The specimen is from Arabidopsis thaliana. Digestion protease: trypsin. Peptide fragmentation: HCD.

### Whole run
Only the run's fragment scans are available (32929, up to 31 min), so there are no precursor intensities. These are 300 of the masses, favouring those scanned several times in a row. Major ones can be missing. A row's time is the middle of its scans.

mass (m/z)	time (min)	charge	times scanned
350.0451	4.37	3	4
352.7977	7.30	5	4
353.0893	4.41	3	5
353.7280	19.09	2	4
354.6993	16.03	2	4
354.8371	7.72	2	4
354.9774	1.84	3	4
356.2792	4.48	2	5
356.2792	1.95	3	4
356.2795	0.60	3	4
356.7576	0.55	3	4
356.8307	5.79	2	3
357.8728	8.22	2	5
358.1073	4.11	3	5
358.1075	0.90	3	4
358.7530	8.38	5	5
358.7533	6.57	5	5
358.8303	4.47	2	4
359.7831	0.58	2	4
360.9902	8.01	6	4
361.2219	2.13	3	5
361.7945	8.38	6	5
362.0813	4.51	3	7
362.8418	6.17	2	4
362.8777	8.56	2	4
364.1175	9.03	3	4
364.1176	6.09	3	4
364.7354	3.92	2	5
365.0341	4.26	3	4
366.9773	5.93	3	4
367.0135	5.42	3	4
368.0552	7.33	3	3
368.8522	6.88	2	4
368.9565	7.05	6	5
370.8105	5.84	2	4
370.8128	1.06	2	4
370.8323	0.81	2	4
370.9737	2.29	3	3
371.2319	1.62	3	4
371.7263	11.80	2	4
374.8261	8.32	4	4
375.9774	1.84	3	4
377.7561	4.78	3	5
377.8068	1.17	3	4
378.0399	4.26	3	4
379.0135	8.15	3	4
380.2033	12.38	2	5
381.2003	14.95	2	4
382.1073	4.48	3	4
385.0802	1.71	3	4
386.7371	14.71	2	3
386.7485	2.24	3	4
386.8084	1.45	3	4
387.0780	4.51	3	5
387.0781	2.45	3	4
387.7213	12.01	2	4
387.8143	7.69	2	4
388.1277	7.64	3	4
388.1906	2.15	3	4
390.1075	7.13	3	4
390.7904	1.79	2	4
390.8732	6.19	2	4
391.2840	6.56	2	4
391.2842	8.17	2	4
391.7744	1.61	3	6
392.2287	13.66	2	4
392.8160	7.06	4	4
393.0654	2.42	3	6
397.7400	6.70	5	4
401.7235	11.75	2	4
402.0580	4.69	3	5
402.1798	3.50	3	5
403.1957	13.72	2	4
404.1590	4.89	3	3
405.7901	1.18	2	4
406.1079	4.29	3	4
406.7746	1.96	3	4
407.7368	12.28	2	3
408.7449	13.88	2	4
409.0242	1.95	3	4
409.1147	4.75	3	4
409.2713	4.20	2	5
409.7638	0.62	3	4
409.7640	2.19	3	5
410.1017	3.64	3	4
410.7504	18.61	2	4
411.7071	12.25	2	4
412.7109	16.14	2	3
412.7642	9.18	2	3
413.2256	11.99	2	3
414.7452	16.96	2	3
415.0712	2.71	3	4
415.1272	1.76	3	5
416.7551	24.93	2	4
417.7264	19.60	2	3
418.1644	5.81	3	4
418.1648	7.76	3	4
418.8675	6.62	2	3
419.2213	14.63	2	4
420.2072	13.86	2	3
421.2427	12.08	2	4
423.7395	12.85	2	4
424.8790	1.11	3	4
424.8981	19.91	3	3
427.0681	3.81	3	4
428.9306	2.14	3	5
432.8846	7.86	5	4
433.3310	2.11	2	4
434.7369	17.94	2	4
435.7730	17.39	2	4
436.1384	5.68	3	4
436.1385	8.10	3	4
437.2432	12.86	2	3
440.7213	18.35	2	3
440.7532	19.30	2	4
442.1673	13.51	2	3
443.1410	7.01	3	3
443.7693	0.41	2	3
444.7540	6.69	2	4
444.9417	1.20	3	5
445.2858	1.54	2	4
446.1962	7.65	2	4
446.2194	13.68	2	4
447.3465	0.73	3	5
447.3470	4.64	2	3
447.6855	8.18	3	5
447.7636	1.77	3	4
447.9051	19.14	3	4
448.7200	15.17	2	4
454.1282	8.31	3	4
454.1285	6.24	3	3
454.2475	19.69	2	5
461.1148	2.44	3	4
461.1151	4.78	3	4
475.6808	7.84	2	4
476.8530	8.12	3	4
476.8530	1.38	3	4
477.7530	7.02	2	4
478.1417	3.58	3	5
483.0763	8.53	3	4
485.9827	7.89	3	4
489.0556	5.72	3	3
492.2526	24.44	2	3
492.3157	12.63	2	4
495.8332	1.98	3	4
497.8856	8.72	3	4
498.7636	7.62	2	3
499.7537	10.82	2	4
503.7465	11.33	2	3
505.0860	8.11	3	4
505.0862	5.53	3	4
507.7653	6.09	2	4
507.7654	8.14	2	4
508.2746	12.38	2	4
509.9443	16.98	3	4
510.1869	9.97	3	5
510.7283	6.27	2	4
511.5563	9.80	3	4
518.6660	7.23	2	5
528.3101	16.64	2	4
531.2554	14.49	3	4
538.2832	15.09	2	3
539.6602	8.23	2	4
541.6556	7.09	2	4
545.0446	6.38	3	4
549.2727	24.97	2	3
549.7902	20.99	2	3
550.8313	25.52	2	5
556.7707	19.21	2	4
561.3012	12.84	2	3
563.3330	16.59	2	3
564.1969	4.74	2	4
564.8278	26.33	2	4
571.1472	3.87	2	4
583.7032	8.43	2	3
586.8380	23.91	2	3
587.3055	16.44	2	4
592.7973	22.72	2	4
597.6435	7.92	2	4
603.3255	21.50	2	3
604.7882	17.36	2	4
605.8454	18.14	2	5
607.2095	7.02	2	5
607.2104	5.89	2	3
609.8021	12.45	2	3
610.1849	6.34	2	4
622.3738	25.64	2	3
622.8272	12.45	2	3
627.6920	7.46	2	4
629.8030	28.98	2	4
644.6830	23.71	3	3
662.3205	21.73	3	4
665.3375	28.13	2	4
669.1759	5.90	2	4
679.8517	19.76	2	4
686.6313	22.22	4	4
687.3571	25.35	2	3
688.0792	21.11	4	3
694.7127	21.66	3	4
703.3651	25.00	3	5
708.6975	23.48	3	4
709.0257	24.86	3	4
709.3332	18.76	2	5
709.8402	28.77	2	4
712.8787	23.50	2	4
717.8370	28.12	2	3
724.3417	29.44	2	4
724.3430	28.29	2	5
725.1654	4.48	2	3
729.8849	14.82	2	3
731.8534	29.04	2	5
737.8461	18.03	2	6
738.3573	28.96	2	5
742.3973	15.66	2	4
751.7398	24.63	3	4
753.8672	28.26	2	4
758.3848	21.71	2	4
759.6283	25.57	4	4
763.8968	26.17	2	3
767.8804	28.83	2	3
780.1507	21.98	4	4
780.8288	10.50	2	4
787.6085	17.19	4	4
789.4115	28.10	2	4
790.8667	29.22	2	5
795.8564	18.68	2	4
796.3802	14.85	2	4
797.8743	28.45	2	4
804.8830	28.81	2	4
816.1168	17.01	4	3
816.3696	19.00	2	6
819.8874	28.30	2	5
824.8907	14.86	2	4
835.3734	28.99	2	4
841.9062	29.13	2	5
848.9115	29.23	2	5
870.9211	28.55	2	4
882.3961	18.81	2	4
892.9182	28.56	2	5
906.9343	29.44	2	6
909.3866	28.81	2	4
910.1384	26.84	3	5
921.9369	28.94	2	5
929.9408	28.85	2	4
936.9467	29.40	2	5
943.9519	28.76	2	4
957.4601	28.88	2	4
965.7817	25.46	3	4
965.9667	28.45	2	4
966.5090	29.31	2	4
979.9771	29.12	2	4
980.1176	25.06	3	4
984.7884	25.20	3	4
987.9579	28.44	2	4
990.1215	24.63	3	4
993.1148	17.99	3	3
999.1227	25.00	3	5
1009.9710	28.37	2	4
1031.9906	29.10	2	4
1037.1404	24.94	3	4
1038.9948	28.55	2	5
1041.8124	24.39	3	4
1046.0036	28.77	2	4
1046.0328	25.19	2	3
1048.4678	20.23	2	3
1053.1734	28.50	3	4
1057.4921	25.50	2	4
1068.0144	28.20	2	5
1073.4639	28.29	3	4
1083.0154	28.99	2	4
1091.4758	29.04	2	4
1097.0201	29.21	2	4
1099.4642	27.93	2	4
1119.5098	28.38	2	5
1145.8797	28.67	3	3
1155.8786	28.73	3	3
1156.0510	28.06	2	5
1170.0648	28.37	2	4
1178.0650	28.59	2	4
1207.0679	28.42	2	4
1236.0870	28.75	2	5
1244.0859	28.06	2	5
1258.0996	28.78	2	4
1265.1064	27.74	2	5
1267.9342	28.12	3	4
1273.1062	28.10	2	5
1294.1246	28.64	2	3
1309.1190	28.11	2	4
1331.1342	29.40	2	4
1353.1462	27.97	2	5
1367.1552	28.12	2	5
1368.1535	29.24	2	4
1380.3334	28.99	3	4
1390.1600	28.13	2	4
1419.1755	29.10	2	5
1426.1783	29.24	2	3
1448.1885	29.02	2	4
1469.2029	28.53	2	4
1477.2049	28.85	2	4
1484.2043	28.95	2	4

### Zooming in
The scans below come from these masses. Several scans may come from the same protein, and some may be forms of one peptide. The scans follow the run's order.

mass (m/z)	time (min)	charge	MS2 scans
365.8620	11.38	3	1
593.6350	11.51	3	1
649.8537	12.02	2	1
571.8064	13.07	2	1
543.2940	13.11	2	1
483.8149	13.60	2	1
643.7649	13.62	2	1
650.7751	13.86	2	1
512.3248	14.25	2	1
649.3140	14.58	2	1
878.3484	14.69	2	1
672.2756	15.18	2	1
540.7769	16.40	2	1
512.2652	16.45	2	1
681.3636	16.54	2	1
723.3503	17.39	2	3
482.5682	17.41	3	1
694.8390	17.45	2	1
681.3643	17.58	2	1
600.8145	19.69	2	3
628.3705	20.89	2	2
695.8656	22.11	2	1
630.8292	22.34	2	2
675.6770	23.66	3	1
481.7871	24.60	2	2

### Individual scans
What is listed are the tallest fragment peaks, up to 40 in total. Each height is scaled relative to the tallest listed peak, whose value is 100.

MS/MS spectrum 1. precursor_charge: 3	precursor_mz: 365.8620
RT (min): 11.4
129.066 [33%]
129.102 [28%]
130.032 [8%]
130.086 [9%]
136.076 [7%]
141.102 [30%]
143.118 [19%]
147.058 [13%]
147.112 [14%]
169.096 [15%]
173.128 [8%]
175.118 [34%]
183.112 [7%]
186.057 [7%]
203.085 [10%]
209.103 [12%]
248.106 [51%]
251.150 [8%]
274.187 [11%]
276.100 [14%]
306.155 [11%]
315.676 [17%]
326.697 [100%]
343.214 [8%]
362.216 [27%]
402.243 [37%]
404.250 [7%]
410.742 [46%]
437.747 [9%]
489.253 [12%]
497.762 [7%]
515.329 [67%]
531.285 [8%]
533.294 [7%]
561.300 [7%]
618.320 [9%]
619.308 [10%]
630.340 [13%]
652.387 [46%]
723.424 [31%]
Ion assignments:
int(PA-CO)	141.102
int(PA)	169.096
y1	175.118
int(AH)	209.103
a2	248.106
int(HL)	251.150
y2	274.187
b2	276.100
int(PAH)	306.155
y5++	326.697
y6++	362.216
y3	402.243
y7++	410.742
y8-NH3++	489.253
y8++	497.762
y4	515.329
y5	652.387
y6	723.424
Proposed peptide: TC[+71.0371]PAHLQVR, 90%
Source protein: Pathogenesis-related thaumatin superfamily protein (At2g28790, A0A1P8B068)

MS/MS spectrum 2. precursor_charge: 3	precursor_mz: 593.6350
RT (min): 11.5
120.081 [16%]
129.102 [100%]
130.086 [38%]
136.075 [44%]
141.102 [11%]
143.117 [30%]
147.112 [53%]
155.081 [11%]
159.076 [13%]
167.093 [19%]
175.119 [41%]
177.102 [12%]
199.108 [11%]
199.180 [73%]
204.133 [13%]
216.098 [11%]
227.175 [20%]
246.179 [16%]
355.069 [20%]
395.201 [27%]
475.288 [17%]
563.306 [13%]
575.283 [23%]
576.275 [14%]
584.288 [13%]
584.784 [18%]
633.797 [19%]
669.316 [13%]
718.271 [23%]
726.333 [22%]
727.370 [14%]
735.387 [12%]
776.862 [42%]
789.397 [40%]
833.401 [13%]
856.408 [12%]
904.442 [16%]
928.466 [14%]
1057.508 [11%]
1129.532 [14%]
Ion assignments:
y1-H2O	129.102
y1-NH3	130.086
y1	147.112
a2	199.180
b2	227.175
y2	246.179
y4	475.288
y10++	633.797
y11++	669.316
y12++	726.333
y6	727.370
y13++	776.862
y14++	833.401
y7	856.408
y9	1129.532
Proposed peptide: LLTNAHC[+71.0371]VEHDTQVK, 75%; or another sequence or form, 25%
Source protein: Protease Do-like 2, chloroplastic (DEGP2, O82261), if the peptide is right

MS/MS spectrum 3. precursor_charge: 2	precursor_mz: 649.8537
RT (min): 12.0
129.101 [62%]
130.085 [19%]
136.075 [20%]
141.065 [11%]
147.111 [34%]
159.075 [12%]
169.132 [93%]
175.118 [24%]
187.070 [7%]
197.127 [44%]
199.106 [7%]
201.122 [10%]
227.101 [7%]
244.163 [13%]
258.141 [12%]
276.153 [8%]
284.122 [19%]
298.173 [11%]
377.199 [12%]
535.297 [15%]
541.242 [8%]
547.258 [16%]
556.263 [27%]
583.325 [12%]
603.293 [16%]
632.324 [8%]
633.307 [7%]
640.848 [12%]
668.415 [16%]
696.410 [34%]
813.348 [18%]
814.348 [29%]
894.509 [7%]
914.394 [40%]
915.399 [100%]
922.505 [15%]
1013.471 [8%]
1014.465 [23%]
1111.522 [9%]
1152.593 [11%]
Ion assignments:
y1-H2O	129.101
y1-NH3	130.085
y1	147.111
y2-H2O	258.141
y2	276.153
y3	377.199
b4	583.325
y5	603.293
prec-H2O++	640.848
a5	668.415
b5	696.410
a7	894.509
b7	922.505
b9	1152.593
Proposed peptide: [+57.0215]-RLQQLPETEK, 60%; or another sequence or form, 40%
Source protein: Ribose-phosphate pyrophosphokinase 4 (PRS4, Q680A5), if the peptide is right

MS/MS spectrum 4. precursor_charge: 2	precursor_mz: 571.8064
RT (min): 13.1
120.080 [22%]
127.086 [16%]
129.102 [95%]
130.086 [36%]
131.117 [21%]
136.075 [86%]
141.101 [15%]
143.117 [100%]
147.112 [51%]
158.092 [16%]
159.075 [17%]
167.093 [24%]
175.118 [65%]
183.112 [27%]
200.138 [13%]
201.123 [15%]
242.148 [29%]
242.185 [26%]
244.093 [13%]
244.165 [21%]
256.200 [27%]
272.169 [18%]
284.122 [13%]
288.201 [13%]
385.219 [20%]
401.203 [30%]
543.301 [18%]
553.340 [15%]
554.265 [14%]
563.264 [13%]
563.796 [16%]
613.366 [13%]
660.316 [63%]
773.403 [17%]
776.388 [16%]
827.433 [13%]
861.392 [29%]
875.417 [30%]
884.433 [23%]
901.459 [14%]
Ion assignments:
y1-H2O	129.102
y1-NH3	130.086
y1	147.112
b2	242.148
y4	563.264
y5	660.316
y6	773.403
y7-NH3	884.433
y7	901.459
Proposed peptide: LQQLPETE[+57.0215]K, 40%; or LQQLPE[+57.0215]TEK, 35%; or another sequence or form, 25%
Localization is not certain.
Source protein: Ribose-phosphate pyrophosphokinase 4 (PRS4, Q680A5), if the peptide is right

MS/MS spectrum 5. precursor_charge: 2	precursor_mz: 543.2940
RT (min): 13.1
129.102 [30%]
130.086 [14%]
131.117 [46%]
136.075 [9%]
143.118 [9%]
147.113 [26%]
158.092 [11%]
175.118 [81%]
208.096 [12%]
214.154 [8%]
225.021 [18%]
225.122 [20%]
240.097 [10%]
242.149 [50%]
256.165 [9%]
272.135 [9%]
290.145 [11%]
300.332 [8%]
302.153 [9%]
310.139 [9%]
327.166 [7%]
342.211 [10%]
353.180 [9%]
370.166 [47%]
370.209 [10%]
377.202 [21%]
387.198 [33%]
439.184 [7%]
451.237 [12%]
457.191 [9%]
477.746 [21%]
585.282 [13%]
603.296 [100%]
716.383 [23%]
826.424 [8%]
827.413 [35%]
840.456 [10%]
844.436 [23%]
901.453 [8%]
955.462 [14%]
Ion assignments:
y1-H2O	129.102
y1-NH3	130.086
y1	147.113
a2	214.154
b2-NH3	225.122
b2	242.149
y5++	302.153
a3	342.211
b3-NH3	353.180
b3	370.209
y3	377.202
int(PETE)	457.191
y8-H2O++	477.746
y5-H2O	585.282
y5	603.296
y6	716.383
y7-H2O	826.424
y7-NH3	827.413
y7	844.436
y8-NH3	955.462
Proposed peptide: LQQLPETEK, 99%
Source protein: Ribose-phosphate pyrophosphokinase 4 (PRS4, Q680A5)

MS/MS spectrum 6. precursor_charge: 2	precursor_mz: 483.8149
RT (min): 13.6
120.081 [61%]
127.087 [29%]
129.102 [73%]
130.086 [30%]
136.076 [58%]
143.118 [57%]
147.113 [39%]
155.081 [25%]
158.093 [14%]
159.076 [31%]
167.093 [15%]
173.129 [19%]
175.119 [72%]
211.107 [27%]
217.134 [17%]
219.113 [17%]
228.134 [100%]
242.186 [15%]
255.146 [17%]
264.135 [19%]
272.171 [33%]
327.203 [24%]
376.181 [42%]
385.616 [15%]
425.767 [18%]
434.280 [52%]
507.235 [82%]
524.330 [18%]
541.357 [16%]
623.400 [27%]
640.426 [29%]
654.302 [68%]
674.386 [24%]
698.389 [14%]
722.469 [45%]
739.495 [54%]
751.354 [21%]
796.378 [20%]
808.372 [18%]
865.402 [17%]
Ion assignments:
y1-NH3	158.093
y1	175.119
b2-NH3	211.107
b2	228.134
y2-NH3	255.146
y2	272.171
b3	327.203
y7-NH3++	425.767
y7++	434.280
y4-NH3	524.330
y4	541.357
y5-NH3	623.400
y5	640.426
y6-NH3	722.469
y6	739.495
Proposed peptide: VQVVLRPR, 99%
Source protein: Protease Do-like 2, chloroplastic (DEGP2, O82261)

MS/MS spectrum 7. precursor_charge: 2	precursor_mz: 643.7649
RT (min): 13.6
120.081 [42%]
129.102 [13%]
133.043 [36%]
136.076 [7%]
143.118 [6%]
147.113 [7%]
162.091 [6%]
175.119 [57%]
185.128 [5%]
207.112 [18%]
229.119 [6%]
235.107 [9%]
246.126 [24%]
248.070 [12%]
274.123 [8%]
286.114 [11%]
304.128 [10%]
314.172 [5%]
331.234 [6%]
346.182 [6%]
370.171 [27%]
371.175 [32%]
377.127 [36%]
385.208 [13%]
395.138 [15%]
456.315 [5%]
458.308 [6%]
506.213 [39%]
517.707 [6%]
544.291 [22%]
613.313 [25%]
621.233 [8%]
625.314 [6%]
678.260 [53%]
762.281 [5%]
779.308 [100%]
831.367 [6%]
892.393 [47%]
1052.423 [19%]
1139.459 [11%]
Ion assignments:
immonium F	120.081
immonium C(cam)	133.043
y1	175.119
a2	207.112
b2	235.107
int(C[+57.0215]L-CO)	246.126
int(SC[+57.0215])	248.070
int(C[+57.0215]L)	274.123
y3	346.182
b3-H2O	377.127
b3	395.138
y4	506.213
y9-H2O++	517.707
y5	621.233
y6	678.260
y7-NH3	762.281
y7	779.308
y8	892.393
y9	1052.423
y10	1139.459
Proposed peptide: FSC[+57.0215]LTGDC[+57.0215]GNR, 99%
Source protein: Pathogenesis-related thaumatin superfamily protein (At2g28790, A0A1P8B068)

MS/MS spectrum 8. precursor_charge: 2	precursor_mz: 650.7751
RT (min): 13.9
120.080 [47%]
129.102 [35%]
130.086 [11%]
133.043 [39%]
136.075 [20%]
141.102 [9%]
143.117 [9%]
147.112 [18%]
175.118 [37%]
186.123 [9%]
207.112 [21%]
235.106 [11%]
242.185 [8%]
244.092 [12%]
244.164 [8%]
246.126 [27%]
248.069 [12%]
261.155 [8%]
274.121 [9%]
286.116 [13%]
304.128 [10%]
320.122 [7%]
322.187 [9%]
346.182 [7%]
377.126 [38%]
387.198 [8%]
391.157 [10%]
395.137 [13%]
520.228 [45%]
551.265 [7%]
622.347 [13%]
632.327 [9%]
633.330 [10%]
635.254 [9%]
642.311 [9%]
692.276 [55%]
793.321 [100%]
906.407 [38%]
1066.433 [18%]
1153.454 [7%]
Against scan 7, this peptide measures about 14.02 Da heavier. Shared peaks include that scan's b2, b3, y1 and y3. Shifted by that mass: that scan's y4 to 520.228, y5 to 635.254, y6 to 692.276, y7 to 793.321, y8 to 906.407.
Ion assignments:
immonium F	120.080
immonium C(cam)	133.043
y1	175.118
a2	207.112
b2	235.106
int(C[+57.0215]L-CO)	246.126
int(SC[+57.0215])	248.069
int(C[+57.0215]L)	274.121
y3	346.182
b3-H2O	377.126
b3	395.137
y4	520.228
y5	635.254
y6	692.276
y7	793.321
y8	906.407
y9	1066.433
Proposed peptide: FSC[+57.0215]LTGDC[+71.0371]GNR, 90%
Source protein: Pathogenesis-related thaumatin superfamily protein (At2g28790, A0A1P8B068)

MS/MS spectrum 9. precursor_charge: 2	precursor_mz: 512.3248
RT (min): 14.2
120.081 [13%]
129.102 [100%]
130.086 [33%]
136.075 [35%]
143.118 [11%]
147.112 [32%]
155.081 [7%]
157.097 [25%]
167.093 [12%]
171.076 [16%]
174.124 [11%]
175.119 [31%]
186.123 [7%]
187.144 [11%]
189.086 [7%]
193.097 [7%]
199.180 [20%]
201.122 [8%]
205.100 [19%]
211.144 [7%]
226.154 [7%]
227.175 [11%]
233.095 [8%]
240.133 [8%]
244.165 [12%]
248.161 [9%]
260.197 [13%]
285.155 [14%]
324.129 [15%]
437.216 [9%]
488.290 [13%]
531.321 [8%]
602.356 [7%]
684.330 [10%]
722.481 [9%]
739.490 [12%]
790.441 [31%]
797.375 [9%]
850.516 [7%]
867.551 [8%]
Ion assignments: nothing assigned
Proposed peptide: none found

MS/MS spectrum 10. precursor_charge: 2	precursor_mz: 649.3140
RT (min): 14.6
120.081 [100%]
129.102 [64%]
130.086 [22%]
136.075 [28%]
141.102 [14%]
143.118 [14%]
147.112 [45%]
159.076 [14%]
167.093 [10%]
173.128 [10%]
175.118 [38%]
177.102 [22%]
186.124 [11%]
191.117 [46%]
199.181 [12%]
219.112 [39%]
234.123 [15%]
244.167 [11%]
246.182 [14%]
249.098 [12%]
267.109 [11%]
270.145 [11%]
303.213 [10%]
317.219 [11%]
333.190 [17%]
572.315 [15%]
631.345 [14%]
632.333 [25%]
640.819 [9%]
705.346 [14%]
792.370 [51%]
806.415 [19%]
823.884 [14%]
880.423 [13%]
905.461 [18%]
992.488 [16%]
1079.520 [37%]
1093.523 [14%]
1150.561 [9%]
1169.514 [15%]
Ion assignments:
immonium F	120.081
y1-H2O	129.102
y1-NH3	130.086
y1	147.112
int(AS)	159.076
a2	191.117
b2	219.112
y2	246.182
y6	705.346
y7	792.370
y8	905.461
y9	992.488
y10	1079.520
y11	1150.561
Proposed peptide: FASSLSESGE[+57.0215]VK, 35%; or FASSLSE[+57.0215]SGEVK, 35%; or another sequence or form, 30%
Localization is not certain.
Source protein: D-3-phosphoglycerate dehydrogenase 1, chloroplastic (PGDH1, O49485), if the peptide is right

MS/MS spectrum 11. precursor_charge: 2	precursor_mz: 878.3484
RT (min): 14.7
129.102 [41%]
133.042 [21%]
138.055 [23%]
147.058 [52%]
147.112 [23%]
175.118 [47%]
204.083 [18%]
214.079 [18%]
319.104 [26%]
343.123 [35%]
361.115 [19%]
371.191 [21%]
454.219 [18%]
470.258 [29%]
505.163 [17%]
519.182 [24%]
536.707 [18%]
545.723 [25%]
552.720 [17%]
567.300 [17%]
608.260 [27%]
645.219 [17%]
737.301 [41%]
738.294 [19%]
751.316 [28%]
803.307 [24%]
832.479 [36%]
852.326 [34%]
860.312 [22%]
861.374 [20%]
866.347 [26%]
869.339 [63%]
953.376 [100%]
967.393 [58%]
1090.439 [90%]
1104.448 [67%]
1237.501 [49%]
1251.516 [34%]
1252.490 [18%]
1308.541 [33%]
Ion assignments:
immonium C(cam)	133.042
y1	175.118
b3	319.104
int(GC[+71.0371]E)	361.115
b5	519.182
y8-H2O++	536.707
y8++	545.723
y4	608.260
y5	737.301
b7	803.307
y6	852.326
prec-H2O++	869.339
y7	953.376
y8	1090.439
y9	1237.501
y10	1308.541
Proposed peptide: SGC[+71.0371]EAFHTDELC[+57.0215]C[+57.0215]R, 70%; or another sequence or form, 30%
Source protein: Pathogenesis-related thaumatin superfamily protein (At2g28790, A0A1P8B068), if the peptide is right

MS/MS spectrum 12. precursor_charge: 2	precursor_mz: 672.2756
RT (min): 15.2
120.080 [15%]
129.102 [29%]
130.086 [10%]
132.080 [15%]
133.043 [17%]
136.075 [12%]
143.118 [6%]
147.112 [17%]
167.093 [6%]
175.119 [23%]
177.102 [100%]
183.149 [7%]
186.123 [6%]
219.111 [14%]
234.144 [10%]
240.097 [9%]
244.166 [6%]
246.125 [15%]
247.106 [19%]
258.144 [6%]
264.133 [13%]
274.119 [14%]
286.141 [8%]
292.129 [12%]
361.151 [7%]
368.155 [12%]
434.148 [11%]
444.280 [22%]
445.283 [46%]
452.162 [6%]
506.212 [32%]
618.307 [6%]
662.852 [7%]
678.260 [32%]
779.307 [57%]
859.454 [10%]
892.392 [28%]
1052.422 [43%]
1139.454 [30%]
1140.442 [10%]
Compared with scan 7, the neutral mass is about 57.02 Da heavier. The peaks in common include scan 7's y1, y4, y6, y7, y8, y9 and y10. Shifted by that mass: that scan's b2 to 292.129, b3 to 452.162.
Ion assignments:
immonium F	120.080
immonium C(cam)	133.043
y1	175.119
a1	177.102
a2	264.133
b2-H2O	274.119
b2	292.129
int(SC[+57.0215]L)	361.151
b3-H2O	434.148
b3	452.162
y4	506.212
y6	678.260
y7	779.307
y8	892.392
y9	1052.422
y10	1139.454
Proposed peptide: [+57.0215]-FSC[+57.0215]LTGDC[+57.0215]GNR, 85%; or another sequence or form, 15%
Source protein: Pathogenesis-related thaumatin superfamily protein (At2g28790, A0A1P8B068)

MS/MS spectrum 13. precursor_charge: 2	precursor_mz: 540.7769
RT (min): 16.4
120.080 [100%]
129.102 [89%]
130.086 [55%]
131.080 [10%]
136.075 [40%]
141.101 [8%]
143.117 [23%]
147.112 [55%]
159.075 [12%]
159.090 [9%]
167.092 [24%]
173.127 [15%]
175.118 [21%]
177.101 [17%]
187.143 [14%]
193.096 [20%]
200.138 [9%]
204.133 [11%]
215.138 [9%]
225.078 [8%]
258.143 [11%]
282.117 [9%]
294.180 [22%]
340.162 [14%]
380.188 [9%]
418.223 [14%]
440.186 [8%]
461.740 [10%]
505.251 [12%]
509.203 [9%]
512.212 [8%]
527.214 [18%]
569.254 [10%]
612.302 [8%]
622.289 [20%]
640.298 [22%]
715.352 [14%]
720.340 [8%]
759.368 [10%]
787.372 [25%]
Ion assignments:
immonium F	120.080
y1-H2O	129.102
y1-NH3	130.086
a2	131.080
y1	147.112
b2	159.075
int(SH[+57.0215])	282.117
y2	294.180
y6++	418.223
b4	440.186
y7++	461.740
y8++	505.251
b5-H2O	509.203
b5	527.214
a6	612.302
b6-H2O	622.289
b6	640.298
a7	759.368
b7	787.372
Proposed peptide: ASSH[+57.0215]SLFFK, 90%
Source protein: Pathogenesis-related thaumatin superfamily protein (At2g28790, A0A1P8B068)

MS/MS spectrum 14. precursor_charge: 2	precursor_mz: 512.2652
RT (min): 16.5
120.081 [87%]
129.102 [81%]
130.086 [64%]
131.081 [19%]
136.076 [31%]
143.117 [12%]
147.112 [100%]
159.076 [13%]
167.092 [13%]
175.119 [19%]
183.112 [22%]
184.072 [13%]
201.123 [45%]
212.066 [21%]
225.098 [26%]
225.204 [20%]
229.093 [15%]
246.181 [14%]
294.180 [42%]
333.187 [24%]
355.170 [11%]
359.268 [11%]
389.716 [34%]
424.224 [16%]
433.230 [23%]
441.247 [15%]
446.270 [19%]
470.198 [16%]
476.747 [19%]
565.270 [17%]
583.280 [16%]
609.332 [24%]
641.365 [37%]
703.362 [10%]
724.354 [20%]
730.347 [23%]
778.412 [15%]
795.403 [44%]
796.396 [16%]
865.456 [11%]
Relative to scan 13, this peptide measures about 57.02 Da lighter. Recurring here: that scan's b2, y1 and y2. Moved by the same mass, divided by the ion's charge: scan 13's b5 to 470.198, b6 to 583.280, b7 to 730.347, y6++ to 389.716, y7++ to 433.230.
Ion assignments:
immonium F	120.081
y1-H2O	129.102
y1-NH3	130.086
a2	131.081
y1	147.112
b2	159.076
int(SL-H2O)	183.112
int(SL)	201.123
int(SH)	225.098
y2	294.180
y6++	389.716
y3-NH3	424.224
y7++	433.230
y3	441.247
b5	470.198
y8++	476.747
b6-H2O	565.270
b6	583.280
y5	641.365
b7	730.347
y7	865.456
Proposed peptide: ASSHSLFFK, 99%
Source protein: Pathogenesis-related thaumatin superfamily protein (At2g28790, A0A1P8B068)

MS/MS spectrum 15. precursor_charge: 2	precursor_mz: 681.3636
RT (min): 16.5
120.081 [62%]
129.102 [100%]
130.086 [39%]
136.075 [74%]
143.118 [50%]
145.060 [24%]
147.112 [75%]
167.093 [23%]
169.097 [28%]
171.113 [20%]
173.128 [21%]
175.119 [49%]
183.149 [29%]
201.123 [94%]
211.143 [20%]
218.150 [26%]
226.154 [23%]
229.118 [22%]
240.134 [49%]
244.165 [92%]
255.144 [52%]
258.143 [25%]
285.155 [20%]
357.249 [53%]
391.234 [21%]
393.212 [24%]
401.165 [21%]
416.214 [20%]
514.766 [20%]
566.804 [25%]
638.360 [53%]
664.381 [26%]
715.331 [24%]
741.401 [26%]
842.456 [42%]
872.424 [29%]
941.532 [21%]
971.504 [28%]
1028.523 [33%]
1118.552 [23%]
Ion assignments:
immonium F	120.081
y1-H2O	129.102
y1-NH3	130.086
immonium Y	136.075
y1	147.112
b2-H2O	169.097
int(VT-CO)	173.128
int(VT)	201.123
y2-H2O	226.154
b3-H2O	240.134
y2	244.165
b3	258.143
y3	391.234
y6	741.401
y7	842.456
b8	872.424
y8	941.532
b9	971.504
b10	1118.552
Proposed peptide: VSAYVTH[+57.0215]GVFPK, 75%; or another sequence or form, 25%
Source protein: Ribose-phosphate pyrophosphokinase 4 (PRS4, Q680A5), if the peptide is right

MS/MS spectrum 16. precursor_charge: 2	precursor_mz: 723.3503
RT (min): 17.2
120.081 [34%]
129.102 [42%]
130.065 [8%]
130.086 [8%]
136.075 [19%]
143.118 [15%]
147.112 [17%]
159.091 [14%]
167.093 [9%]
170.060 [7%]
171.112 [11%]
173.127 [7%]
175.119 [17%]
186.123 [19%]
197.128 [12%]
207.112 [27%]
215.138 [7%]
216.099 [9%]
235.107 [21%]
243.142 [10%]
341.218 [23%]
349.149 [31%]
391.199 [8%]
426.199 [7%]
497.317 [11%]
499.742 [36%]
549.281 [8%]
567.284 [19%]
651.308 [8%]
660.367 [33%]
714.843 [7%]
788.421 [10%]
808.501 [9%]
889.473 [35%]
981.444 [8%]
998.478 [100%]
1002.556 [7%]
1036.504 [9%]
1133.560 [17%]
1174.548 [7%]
Ion assignments:
immonium F	120.081
immonium W	159.091
y1	175.119
int(VP)	197.128
a2	207.112
b2	235.107
b3	349.149
y8++	499.742
y9++	549.281
y8-NH3	981.444
y8	998.478
Proposed peptide: SFNVPTTH[+57.0215]WSGR, 35%; or another sequence or form, 65%
Source protein: Pathogenesis-related thaumatin superfamily protein (At2g28790, A0A1P8B068), if the peptide is right

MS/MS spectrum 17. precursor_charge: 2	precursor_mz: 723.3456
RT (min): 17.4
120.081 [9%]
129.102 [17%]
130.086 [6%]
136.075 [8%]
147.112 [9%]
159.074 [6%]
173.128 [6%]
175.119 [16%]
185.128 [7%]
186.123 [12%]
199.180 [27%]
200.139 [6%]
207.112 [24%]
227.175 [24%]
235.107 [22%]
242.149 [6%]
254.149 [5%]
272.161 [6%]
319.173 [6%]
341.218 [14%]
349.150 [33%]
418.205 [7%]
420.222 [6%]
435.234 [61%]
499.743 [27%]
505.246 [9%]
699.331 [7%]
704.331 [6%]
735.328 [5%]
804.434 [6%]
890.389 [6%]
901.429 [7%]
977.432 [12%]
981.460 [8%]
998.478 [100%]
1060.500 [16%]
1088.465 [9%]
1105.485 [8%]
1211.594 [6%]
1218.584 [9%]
Ion assignments:
immonium F	120.081
y1	175.119
a2	207.112
b2	235.107
y3	319.173
b3	349.150
y8++	499.743
y4	505.246
y5	699.331
y7	901.429
y8-NH3	981.460
y8	998.478
y10	1211.594
Proposed peptide: SFNVPTTH[+57.0215]WSGR, 90%
Source protein: Pathogenesis-related thaumatin superfamily protein (At2g28790, A0A1P8B068)

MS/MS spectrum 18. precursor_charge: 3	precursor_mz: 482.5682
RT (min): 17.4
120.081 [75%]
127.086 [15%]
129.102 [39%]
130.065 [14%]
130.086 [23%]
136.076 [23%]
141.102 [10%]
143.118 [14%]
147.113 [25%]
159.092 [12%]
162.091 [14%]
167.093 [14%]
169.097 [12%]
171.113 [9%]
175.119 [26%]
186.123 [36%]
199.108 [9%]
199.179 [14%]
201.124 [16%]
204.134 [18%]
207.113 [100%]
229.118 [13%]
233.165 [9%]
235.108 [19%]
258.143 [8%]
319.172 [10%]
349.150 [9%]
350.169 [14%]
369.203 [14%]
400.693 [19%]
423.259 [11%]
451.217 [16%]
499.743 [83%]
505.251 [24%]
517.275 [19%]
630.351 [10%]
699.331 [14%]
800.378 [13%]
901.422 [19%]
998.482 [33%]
Same neutral mass as scan 17, at another charge and at about the same time. Shared peaks include scan 17's b3, y1, y3, y4, y5, y7, y8 and y8++.
Ion assignments:
immonium F	120.081
immonium W	159.092
int(PT-CO)	171.113
y1	175.119
int(PT)	199.108
a2	207.113
b2	235.108
y3	319.172
b3	349.150
y5++	350.169
y6++	400.693
y7++	451.217
y8++	499.743
y4	505.251
y5	699.331
y6	800.378
y7	901.422
y8	998.482
Proposed peptide: SFNVPTTH[+57.0215]WSGR, 90%
Source protein: Pathogenesis-related thaumatin superfamily protein (At2g28790, A0A1P8B068)

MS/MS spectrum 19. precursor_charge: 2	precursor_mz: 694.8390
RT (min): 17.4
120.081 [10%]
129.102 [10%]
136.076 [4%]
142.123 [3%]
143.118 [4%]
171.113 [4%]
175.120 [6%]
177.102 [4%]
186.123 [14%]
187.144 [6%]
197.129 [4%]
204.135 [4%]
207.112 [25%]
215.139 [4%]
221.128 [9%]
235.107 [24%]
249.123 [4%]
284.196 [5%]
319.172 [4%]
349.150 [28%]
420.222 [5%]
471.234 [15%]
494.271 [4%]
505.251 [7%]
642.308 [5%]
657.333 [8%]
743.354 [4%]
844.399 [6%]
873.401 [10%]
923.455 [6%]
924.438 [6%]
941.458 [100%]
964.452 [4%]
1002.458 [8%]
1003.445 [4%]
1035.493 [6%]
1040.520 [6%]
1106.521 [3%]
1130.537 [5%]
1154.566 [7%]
Relative to scan 17, the neutral mass is about 57.01 Da lighter. Recurring here: that scan's b2, b3, y1, y3 and y4. Moved by the same mass, divided by the ion's charge: scan 17's y5 to 642.308, y7 to 844.399, y8 to 941.458, y8++ to 471.234, y10 to 1154.566.
Ion assignments:
immonium F	120.081
y1	175.120
int(VP)	197.129
a2	207.112
b2	235.107
y3	319.172
b3	349.150
y8++	471.234
y4	505.251
y5	642.308
y6	743.354
y7	844.399
y8-H2O	923.455
y8-NH3	924.438
y8	941.458
y9	1040.520
y10	1154.566
Proposed peptide: SFNVPTTHWSGR, 99%
Source protein: Pathogenesis-related thaumatin superfamily protein (At2g28790, A0A1P8B068)

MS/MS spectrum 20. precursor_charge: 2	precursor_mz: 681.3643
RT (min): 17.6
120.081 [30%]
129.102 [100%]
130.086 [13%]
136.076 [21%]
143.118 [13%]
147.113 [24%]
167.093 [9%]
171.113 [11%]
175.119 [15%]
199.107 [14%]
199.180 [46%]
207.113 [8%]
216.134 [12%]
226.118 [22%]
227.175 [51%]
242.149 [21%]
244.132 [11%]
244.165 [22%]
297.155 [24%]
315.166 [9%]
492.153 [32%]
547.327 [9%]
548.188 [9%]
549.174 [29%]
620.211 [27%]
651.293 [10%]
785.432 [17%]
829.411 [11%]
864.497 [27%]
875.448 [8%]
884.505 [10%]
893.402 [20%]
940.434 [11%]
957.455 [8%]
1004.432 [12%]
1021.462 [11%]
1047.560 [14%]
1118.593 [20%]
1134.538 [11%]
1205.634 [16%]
Ion assignments:
immonium F	120.081
a1	129.102
y1-NH3	130.086
immonium Y	136.076
y1	147.113
a2	216.134
b2-H2O	226.118
b2	244.132
y2	244.165
b3-H2O	297.155
b3	315.166
y5	547.327
y7	785.432
y8	884.505
y9	1047.560
y10	1118.593
y11	1205.634
Proposed peptide: [+57.0215]-VSAYVTHGVFPK, 85%; or another sequence or form, 15%
Source protein: Ribose-phosphate pyrophosphokinase 4 (PRS4, Q680A5)

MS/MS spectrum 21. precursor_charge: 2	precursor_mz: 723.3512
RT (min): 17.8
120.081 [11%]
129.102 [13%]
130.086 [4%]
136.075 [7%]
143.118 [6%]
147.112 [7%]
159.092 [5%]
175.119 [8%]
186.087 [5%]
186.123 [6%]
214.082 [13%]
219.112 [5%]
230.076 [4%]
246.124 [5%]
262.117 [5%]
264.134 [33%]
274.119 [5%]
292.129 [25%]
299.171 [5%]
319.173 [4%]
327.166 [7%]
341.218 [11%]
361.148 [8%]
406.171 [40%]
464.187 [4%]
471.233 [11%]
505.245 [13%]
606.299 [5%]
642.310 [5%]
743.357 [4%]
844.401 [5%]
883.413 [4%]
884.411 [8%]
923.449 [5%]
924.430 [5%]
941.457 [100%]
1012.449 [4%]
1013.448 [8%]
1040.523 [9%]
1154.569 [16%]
Compared with scan 19, this peptide measures about 57.02 Da heavier. Recurring here: scan 19's y1, y3, y5, y6, y7, y9 and y10. Shifted by that mass: scan 19's b2 to 292.129, b3 to 406.171.
Ion assignments:
immonium F	120.081
immonium W	159.092
y1	175.119
int(FN)	262.117
a2	264.134
b2-H2O	274.119
b2	292.129
y3	319.173
b3	406.171
b8++	471.233
b4	505.245
y5	642.310
y6	743.357
y7	844.401
b8-NH3	924.430
y9	1040.523
y10	1154.569
Proposed peptide: [+57.0215]-SFNVPTTHWSGR, 70%; or another sequence or form, 30%
Source protein: Pathogenesis-related thaumatin superfamily protein (At2g28790, A0A1P8B068), if the peptide is right

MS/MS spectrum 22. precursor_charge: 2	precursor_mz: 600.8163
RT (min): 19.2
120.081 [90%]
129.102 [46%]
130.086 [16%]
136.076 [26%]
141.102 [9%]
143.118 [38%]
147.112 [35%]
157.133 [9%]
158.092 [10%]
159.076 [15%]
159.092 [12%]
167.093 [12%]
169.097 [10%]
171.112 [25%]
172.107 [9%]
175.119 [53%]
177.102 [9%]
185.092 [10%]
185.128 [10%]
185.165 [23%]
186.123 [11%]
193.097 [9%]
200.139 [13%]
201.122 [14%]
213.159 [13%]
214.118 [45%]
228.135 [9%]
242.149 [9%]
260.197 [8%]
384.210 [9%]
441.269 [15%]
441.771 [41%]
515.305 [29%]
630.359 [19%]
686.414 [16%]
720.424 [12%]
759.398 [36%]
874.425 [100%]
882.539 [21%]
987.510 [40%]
Ion assignments:
y1-NH3	158.092
y1	175.119
a3	186.123
b3	214.118
y5	630.359
y6	759.398
y7	874.425
y8	987.510
Proposed peptide: GGVIDED[+57.0215]ALVR, 70%; or another sequence or form, 30%
Source protein: D-3-phosphoglycerate dehydrogenase 1, chloroplastic (PGDH1, O49485) (or a close relative), if the peptide is right

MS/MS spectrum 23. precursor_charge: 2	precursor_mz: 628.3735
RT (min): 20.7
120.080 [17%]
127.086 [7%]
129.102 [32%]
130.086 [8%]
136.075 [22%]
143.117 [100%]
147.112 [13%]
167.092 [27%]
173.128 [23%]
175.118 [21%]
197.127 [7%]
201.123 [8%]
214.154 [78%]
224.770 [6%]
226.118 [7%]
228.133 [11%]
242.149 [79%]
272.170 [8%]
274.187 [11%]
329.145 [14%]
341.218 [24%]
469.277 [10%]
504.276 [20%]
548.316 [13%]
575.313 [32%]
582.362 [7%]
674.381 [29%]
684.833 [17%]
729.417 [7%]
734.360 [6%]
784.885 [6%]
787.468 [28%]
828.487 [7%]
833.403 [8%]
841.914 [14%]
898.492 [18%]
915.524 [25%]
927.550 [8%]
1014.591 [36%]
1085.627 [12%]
Ion assignments:
y1-H2O	129.102
y1-NH3	130.086
a1	143.117
y1	147.112
a2	214.154
int(VQ)	228.133
b2	242.149
b3	341.218
b4	469.277
y6	504.276
y7	575.313
b5	582.362
y8	674.381
y9	787.468
y10-NH3	898.492
y10	915.524
y11	1014.591
y12	1085.627
Proposed peptide: [+57.0215]-LAVQLVAGGSGVK, 85%; or another sequence or form, 15%
Source protein: D-3-phosphoglycerate dehydrogenase 1, chloroplastic (PGDH1, O49485)

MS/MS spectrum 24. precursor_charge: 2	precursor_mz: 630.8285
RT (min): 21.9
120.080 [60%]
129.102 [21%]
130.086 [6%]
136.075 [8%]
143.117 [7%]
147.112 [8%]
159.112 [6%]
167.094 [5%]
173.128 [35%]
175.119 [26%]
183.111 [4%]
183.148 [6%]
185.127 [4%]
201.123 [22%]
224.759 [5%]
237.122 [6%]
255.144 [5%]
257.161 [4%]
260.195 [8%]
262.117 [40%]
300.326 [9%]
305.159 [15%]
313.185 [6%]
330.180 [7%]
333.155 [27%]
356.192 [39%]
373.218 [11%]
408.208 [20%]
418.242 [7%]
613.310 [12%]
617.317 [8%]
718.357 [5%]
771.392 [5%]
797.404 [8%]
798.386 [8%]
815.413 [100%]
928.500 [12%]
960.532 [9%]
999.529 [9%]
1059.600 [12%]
Ion assignments:
immonium F	120.080
y1	175.119
int(AL)	185.127
b3	262.117
a4	305.159
b4	333.155
y6++	408.208
y4	617.317
y5	718.357
y6-H2O	797.404
y6-NH3	798.386
y6	815.413
y7	928.500
y8	999.529
Proposed peptide: GGFALPTFTH[+57.0215]R, 70%; or another sequence or form, 30%
Source protein: Pathogenesis-related thaumatin superfamily protein (At2g28790, A0A1P8B068), if the peptide is right

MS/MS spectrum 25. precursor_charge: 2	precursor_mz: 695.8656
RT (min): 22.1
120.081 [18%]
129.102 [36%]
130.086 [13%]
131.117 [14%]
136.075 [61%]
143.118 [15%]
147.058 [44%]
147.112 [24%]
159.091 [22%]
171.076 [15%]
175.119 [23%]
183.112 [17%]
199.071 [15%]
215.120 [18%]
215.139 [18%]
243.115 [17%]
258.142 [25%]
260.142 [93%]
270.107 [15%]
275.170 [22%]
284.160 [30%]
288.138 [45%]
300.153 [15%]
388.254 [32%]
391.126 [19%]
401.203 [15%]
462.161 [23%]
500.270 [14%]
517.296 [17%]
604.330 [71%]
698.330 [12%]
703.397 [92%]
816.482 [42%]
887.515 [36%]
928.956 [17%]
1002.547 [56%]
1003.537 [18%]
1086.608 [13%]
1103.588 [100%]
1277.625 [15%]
Ion assignments:
y1-H2O	129.102
y1-NH3	130.086
y1	147.112
y2-NH3	258.142
a2	260.142
y2	275.170
b2	288.138
int(DAI)	300.153
y3	388.254
int(C[+71.0371]TD)	391.126
int(TDAI)	401.203
int(C[+71.0371]TDA)	462.161
y4-NH3	500.270
y4	517.296
y5	604.330
y6	703.397
y7	816.482
y8	887.515
y9	1002.547
y10	1103.588
y11	1277.625
Proposed peptide: IC[+71.0371]TDAIVSELQK, 90%
Source protein: Ribose-phosphate pyrophosphokinase 4 (PRS4, Q680A5)

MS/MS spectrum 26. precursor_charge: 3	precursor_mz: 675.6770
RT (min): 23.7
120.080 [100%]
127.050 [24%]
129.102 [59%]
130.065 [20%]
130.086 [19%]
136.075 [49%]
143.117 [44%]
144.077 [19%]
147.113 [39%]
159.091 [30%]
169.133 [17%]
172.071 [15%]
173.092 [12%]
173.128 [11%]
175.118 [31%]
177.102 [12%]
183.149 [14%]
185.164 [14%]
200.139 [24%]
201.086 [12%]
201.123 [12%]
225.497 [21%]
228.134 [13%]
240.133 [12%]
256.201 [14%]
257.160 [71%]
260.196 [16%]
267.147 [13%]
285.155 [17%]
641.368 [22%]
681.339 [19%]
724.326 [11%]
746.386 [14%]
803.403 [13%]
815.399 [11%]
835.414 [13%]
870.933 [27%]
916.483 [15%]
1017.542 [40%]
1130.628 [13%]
Ion assignments:
a1	144.077
immonium W	159.091
b1	172.071
y1	175.118
a2	257.160
b2-H2O	267.147
b2	285.155
y14++	835.414
y15++	870.933
y8	1017.542
y9	1130.628
Proposed peptide: [+57.0215]-NIAAESDHITLQSINWR, 90%
Source protein: Ribose-phosphate pyrophosphokinase 4 (PRS4, Q680A5)

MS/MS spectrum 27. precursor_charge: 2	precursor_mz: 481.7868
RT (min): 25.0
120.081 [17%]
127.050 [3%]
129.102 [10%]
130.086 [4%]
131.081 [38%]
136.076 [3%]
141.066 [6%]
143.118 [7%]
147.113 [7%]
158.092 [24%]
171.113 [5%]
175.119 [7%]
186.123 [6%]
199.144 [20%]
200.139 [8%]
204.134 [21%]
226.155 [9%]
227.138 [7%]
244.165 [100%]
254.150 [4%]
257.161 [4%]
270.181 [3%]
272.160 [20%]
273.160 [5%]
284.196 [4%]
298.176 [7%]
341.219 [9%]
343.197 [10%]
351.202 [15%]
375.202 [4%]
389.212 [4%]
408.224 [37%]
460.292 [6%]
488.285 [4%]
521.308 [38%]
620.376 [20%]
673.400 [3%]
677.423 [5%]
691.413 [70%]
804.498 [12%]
Ion assignments:
immonium F	120.081
y1-H2O	129.102
y1-NH3	130.086
a1	131.081
int(AV-CO)	143.118
y1	147.113
int(AV)	171.113
y2-H2O	186.123
y2	204.134
a2	244.165
b2-H2O	254.150
int(VLG)	270.181
b2	272.160
int(LAV)	284.196
int(AVLG)	341.219
b3	343.197
y3	351.202
int(LGFG)	375.202
y4	408.224
y5	521.308
y6	620.376
y7	691.413
y8	804.498
Proposed peptide: [+57.0215]-TLAVLGFGK, 80%; or another sequence or form, 20%
Source protein: D-3-phosphoglycerate dehydrogenase 1, chloroplastic (PGDH1, O49485) (or a close relative), if the peptide is right

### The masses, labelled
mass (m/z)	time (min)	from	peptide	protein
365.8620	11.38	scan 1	TC[+71.0371]PAHLQVR	Pathogenesis-related thaumatin superfamily protein (A0A1P8B068)
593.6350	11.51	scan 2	LLTNAHC[+71.0371]VEHDTQVK (uncertain)	DEGP2, if the peptide is right
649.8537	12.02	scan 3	[+57.0215]-RLQQLPETEK (uncertain)	PRS4, if the peptide is right
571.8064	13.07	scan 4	LQQLPETE[+57.0215]K (only a guess)	PRS4, if the peptide is right
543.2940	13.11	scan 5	LQQLPETEK	PRS4
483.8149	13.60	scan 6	VQVVLRPR	DEGP2
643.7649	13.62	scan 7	FSC[+57.0215]LTGDC[+57.0215]GNR	Pathogenesis-related thaumatin superfamily protein (A0A1P8B068)
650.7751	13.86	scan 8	FSC[+57.0215]LTGDC[+71.0371]GNR	Pathogenesis-related thaumatin superfamily protein (A0A1P8B068)
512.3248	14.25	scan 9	not assigned	-
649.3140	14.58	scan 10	FASSLSESGE[+57.0215]VK (only a guess)	PGDH1, if the peptide is right
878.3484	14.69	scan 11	SGC[+71.0371]EAFHTDELC[+57.0215]C[+57.0215]R (uncertain)	Pathogenesis-related thaumatin superfamily protein (A0A1P8B068), if the peptide is right
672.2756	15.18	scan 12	[+57.0215]-FSC[+57.0215]LTGDC[+57.0215]GNR	Pathogenesis-related thaumatin superfamily protein (A0A1P8B068)
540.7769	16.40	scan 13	ASSH[+57.0215]SLFFK	Pathogenesis-related thaumatin superfamily protein (A0A1P8B068)
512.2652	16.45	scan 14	ASSHSLFFK	Pathogenesis-related thaumatin superfamily protein (A0A1P8B068)
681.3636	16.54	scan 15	VSAYVTH[+57.0215]GVFPK (uncertain)	PRS4, if the peptide is right
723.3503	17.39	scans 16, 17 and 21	SFNVPTTH[+57.0215]WSGR	Pathogenesis-related thaumatin superfamily protein (A0A1P8B068)
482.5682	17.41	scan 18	SFNVPTTH[+57.0215]WSGR	Pathogenesis-related thaumatin superfamily protein (A0A1P8B068)
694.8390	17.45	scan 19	SFNVPTTHWSGR	Pathogenesis-related thaumatin superfamily protein (A0A1P8B068)
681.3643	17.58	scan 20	[+57.0215]-VSAYVTHGVFPK	PRS4
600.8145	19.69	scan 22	GGVIDED[+57.0215]ALVR (uncertain)	PGDH1 (or a close relative), if the peptide is right
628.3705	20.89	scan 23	[+57.0215]-LAVQLVAGGSGVK	PGDH1
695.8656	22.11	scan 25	IC[+71.0371]TDAIVSELQK	PRS4
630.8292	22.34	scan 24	GGFALPTFTH[+57.0215]R (uncertain)	Pathogenesis-related thaumatin superfamily protein (A0A1P8B068), if the peptide is right
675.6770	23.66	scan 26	[+57.0215]-NIAAESDHITLQSINWR	PRS4
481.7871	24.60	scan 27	[+57.0215]-TLAVLGFGK (uncertain)	PGDH1 (or a close relative), if the peptide is right

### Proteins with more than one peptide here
- Scans 1, 7, 8, 12, 13, 14, 17, 18 and 19: 4 peptides of Pathogenesis-related thaumatin superfamily protein (At2g28790, A0A1P8B068). These scans cover residues 91-102, 116-126, 191-199 and 234-242 of its 274 residues. Scans 11, 16, 21 and 24 may belong here too.
- Scans 5, 20, 25 and 26: 4 peptides of Ribose-phosphate pyrophosphokinase 4 (PRS4, Q680A5). These scans cover residues 14-25, 42-58, 187-195 and 272-283 of its 337 residues. Scans 3, 4 and 15 may belong here too.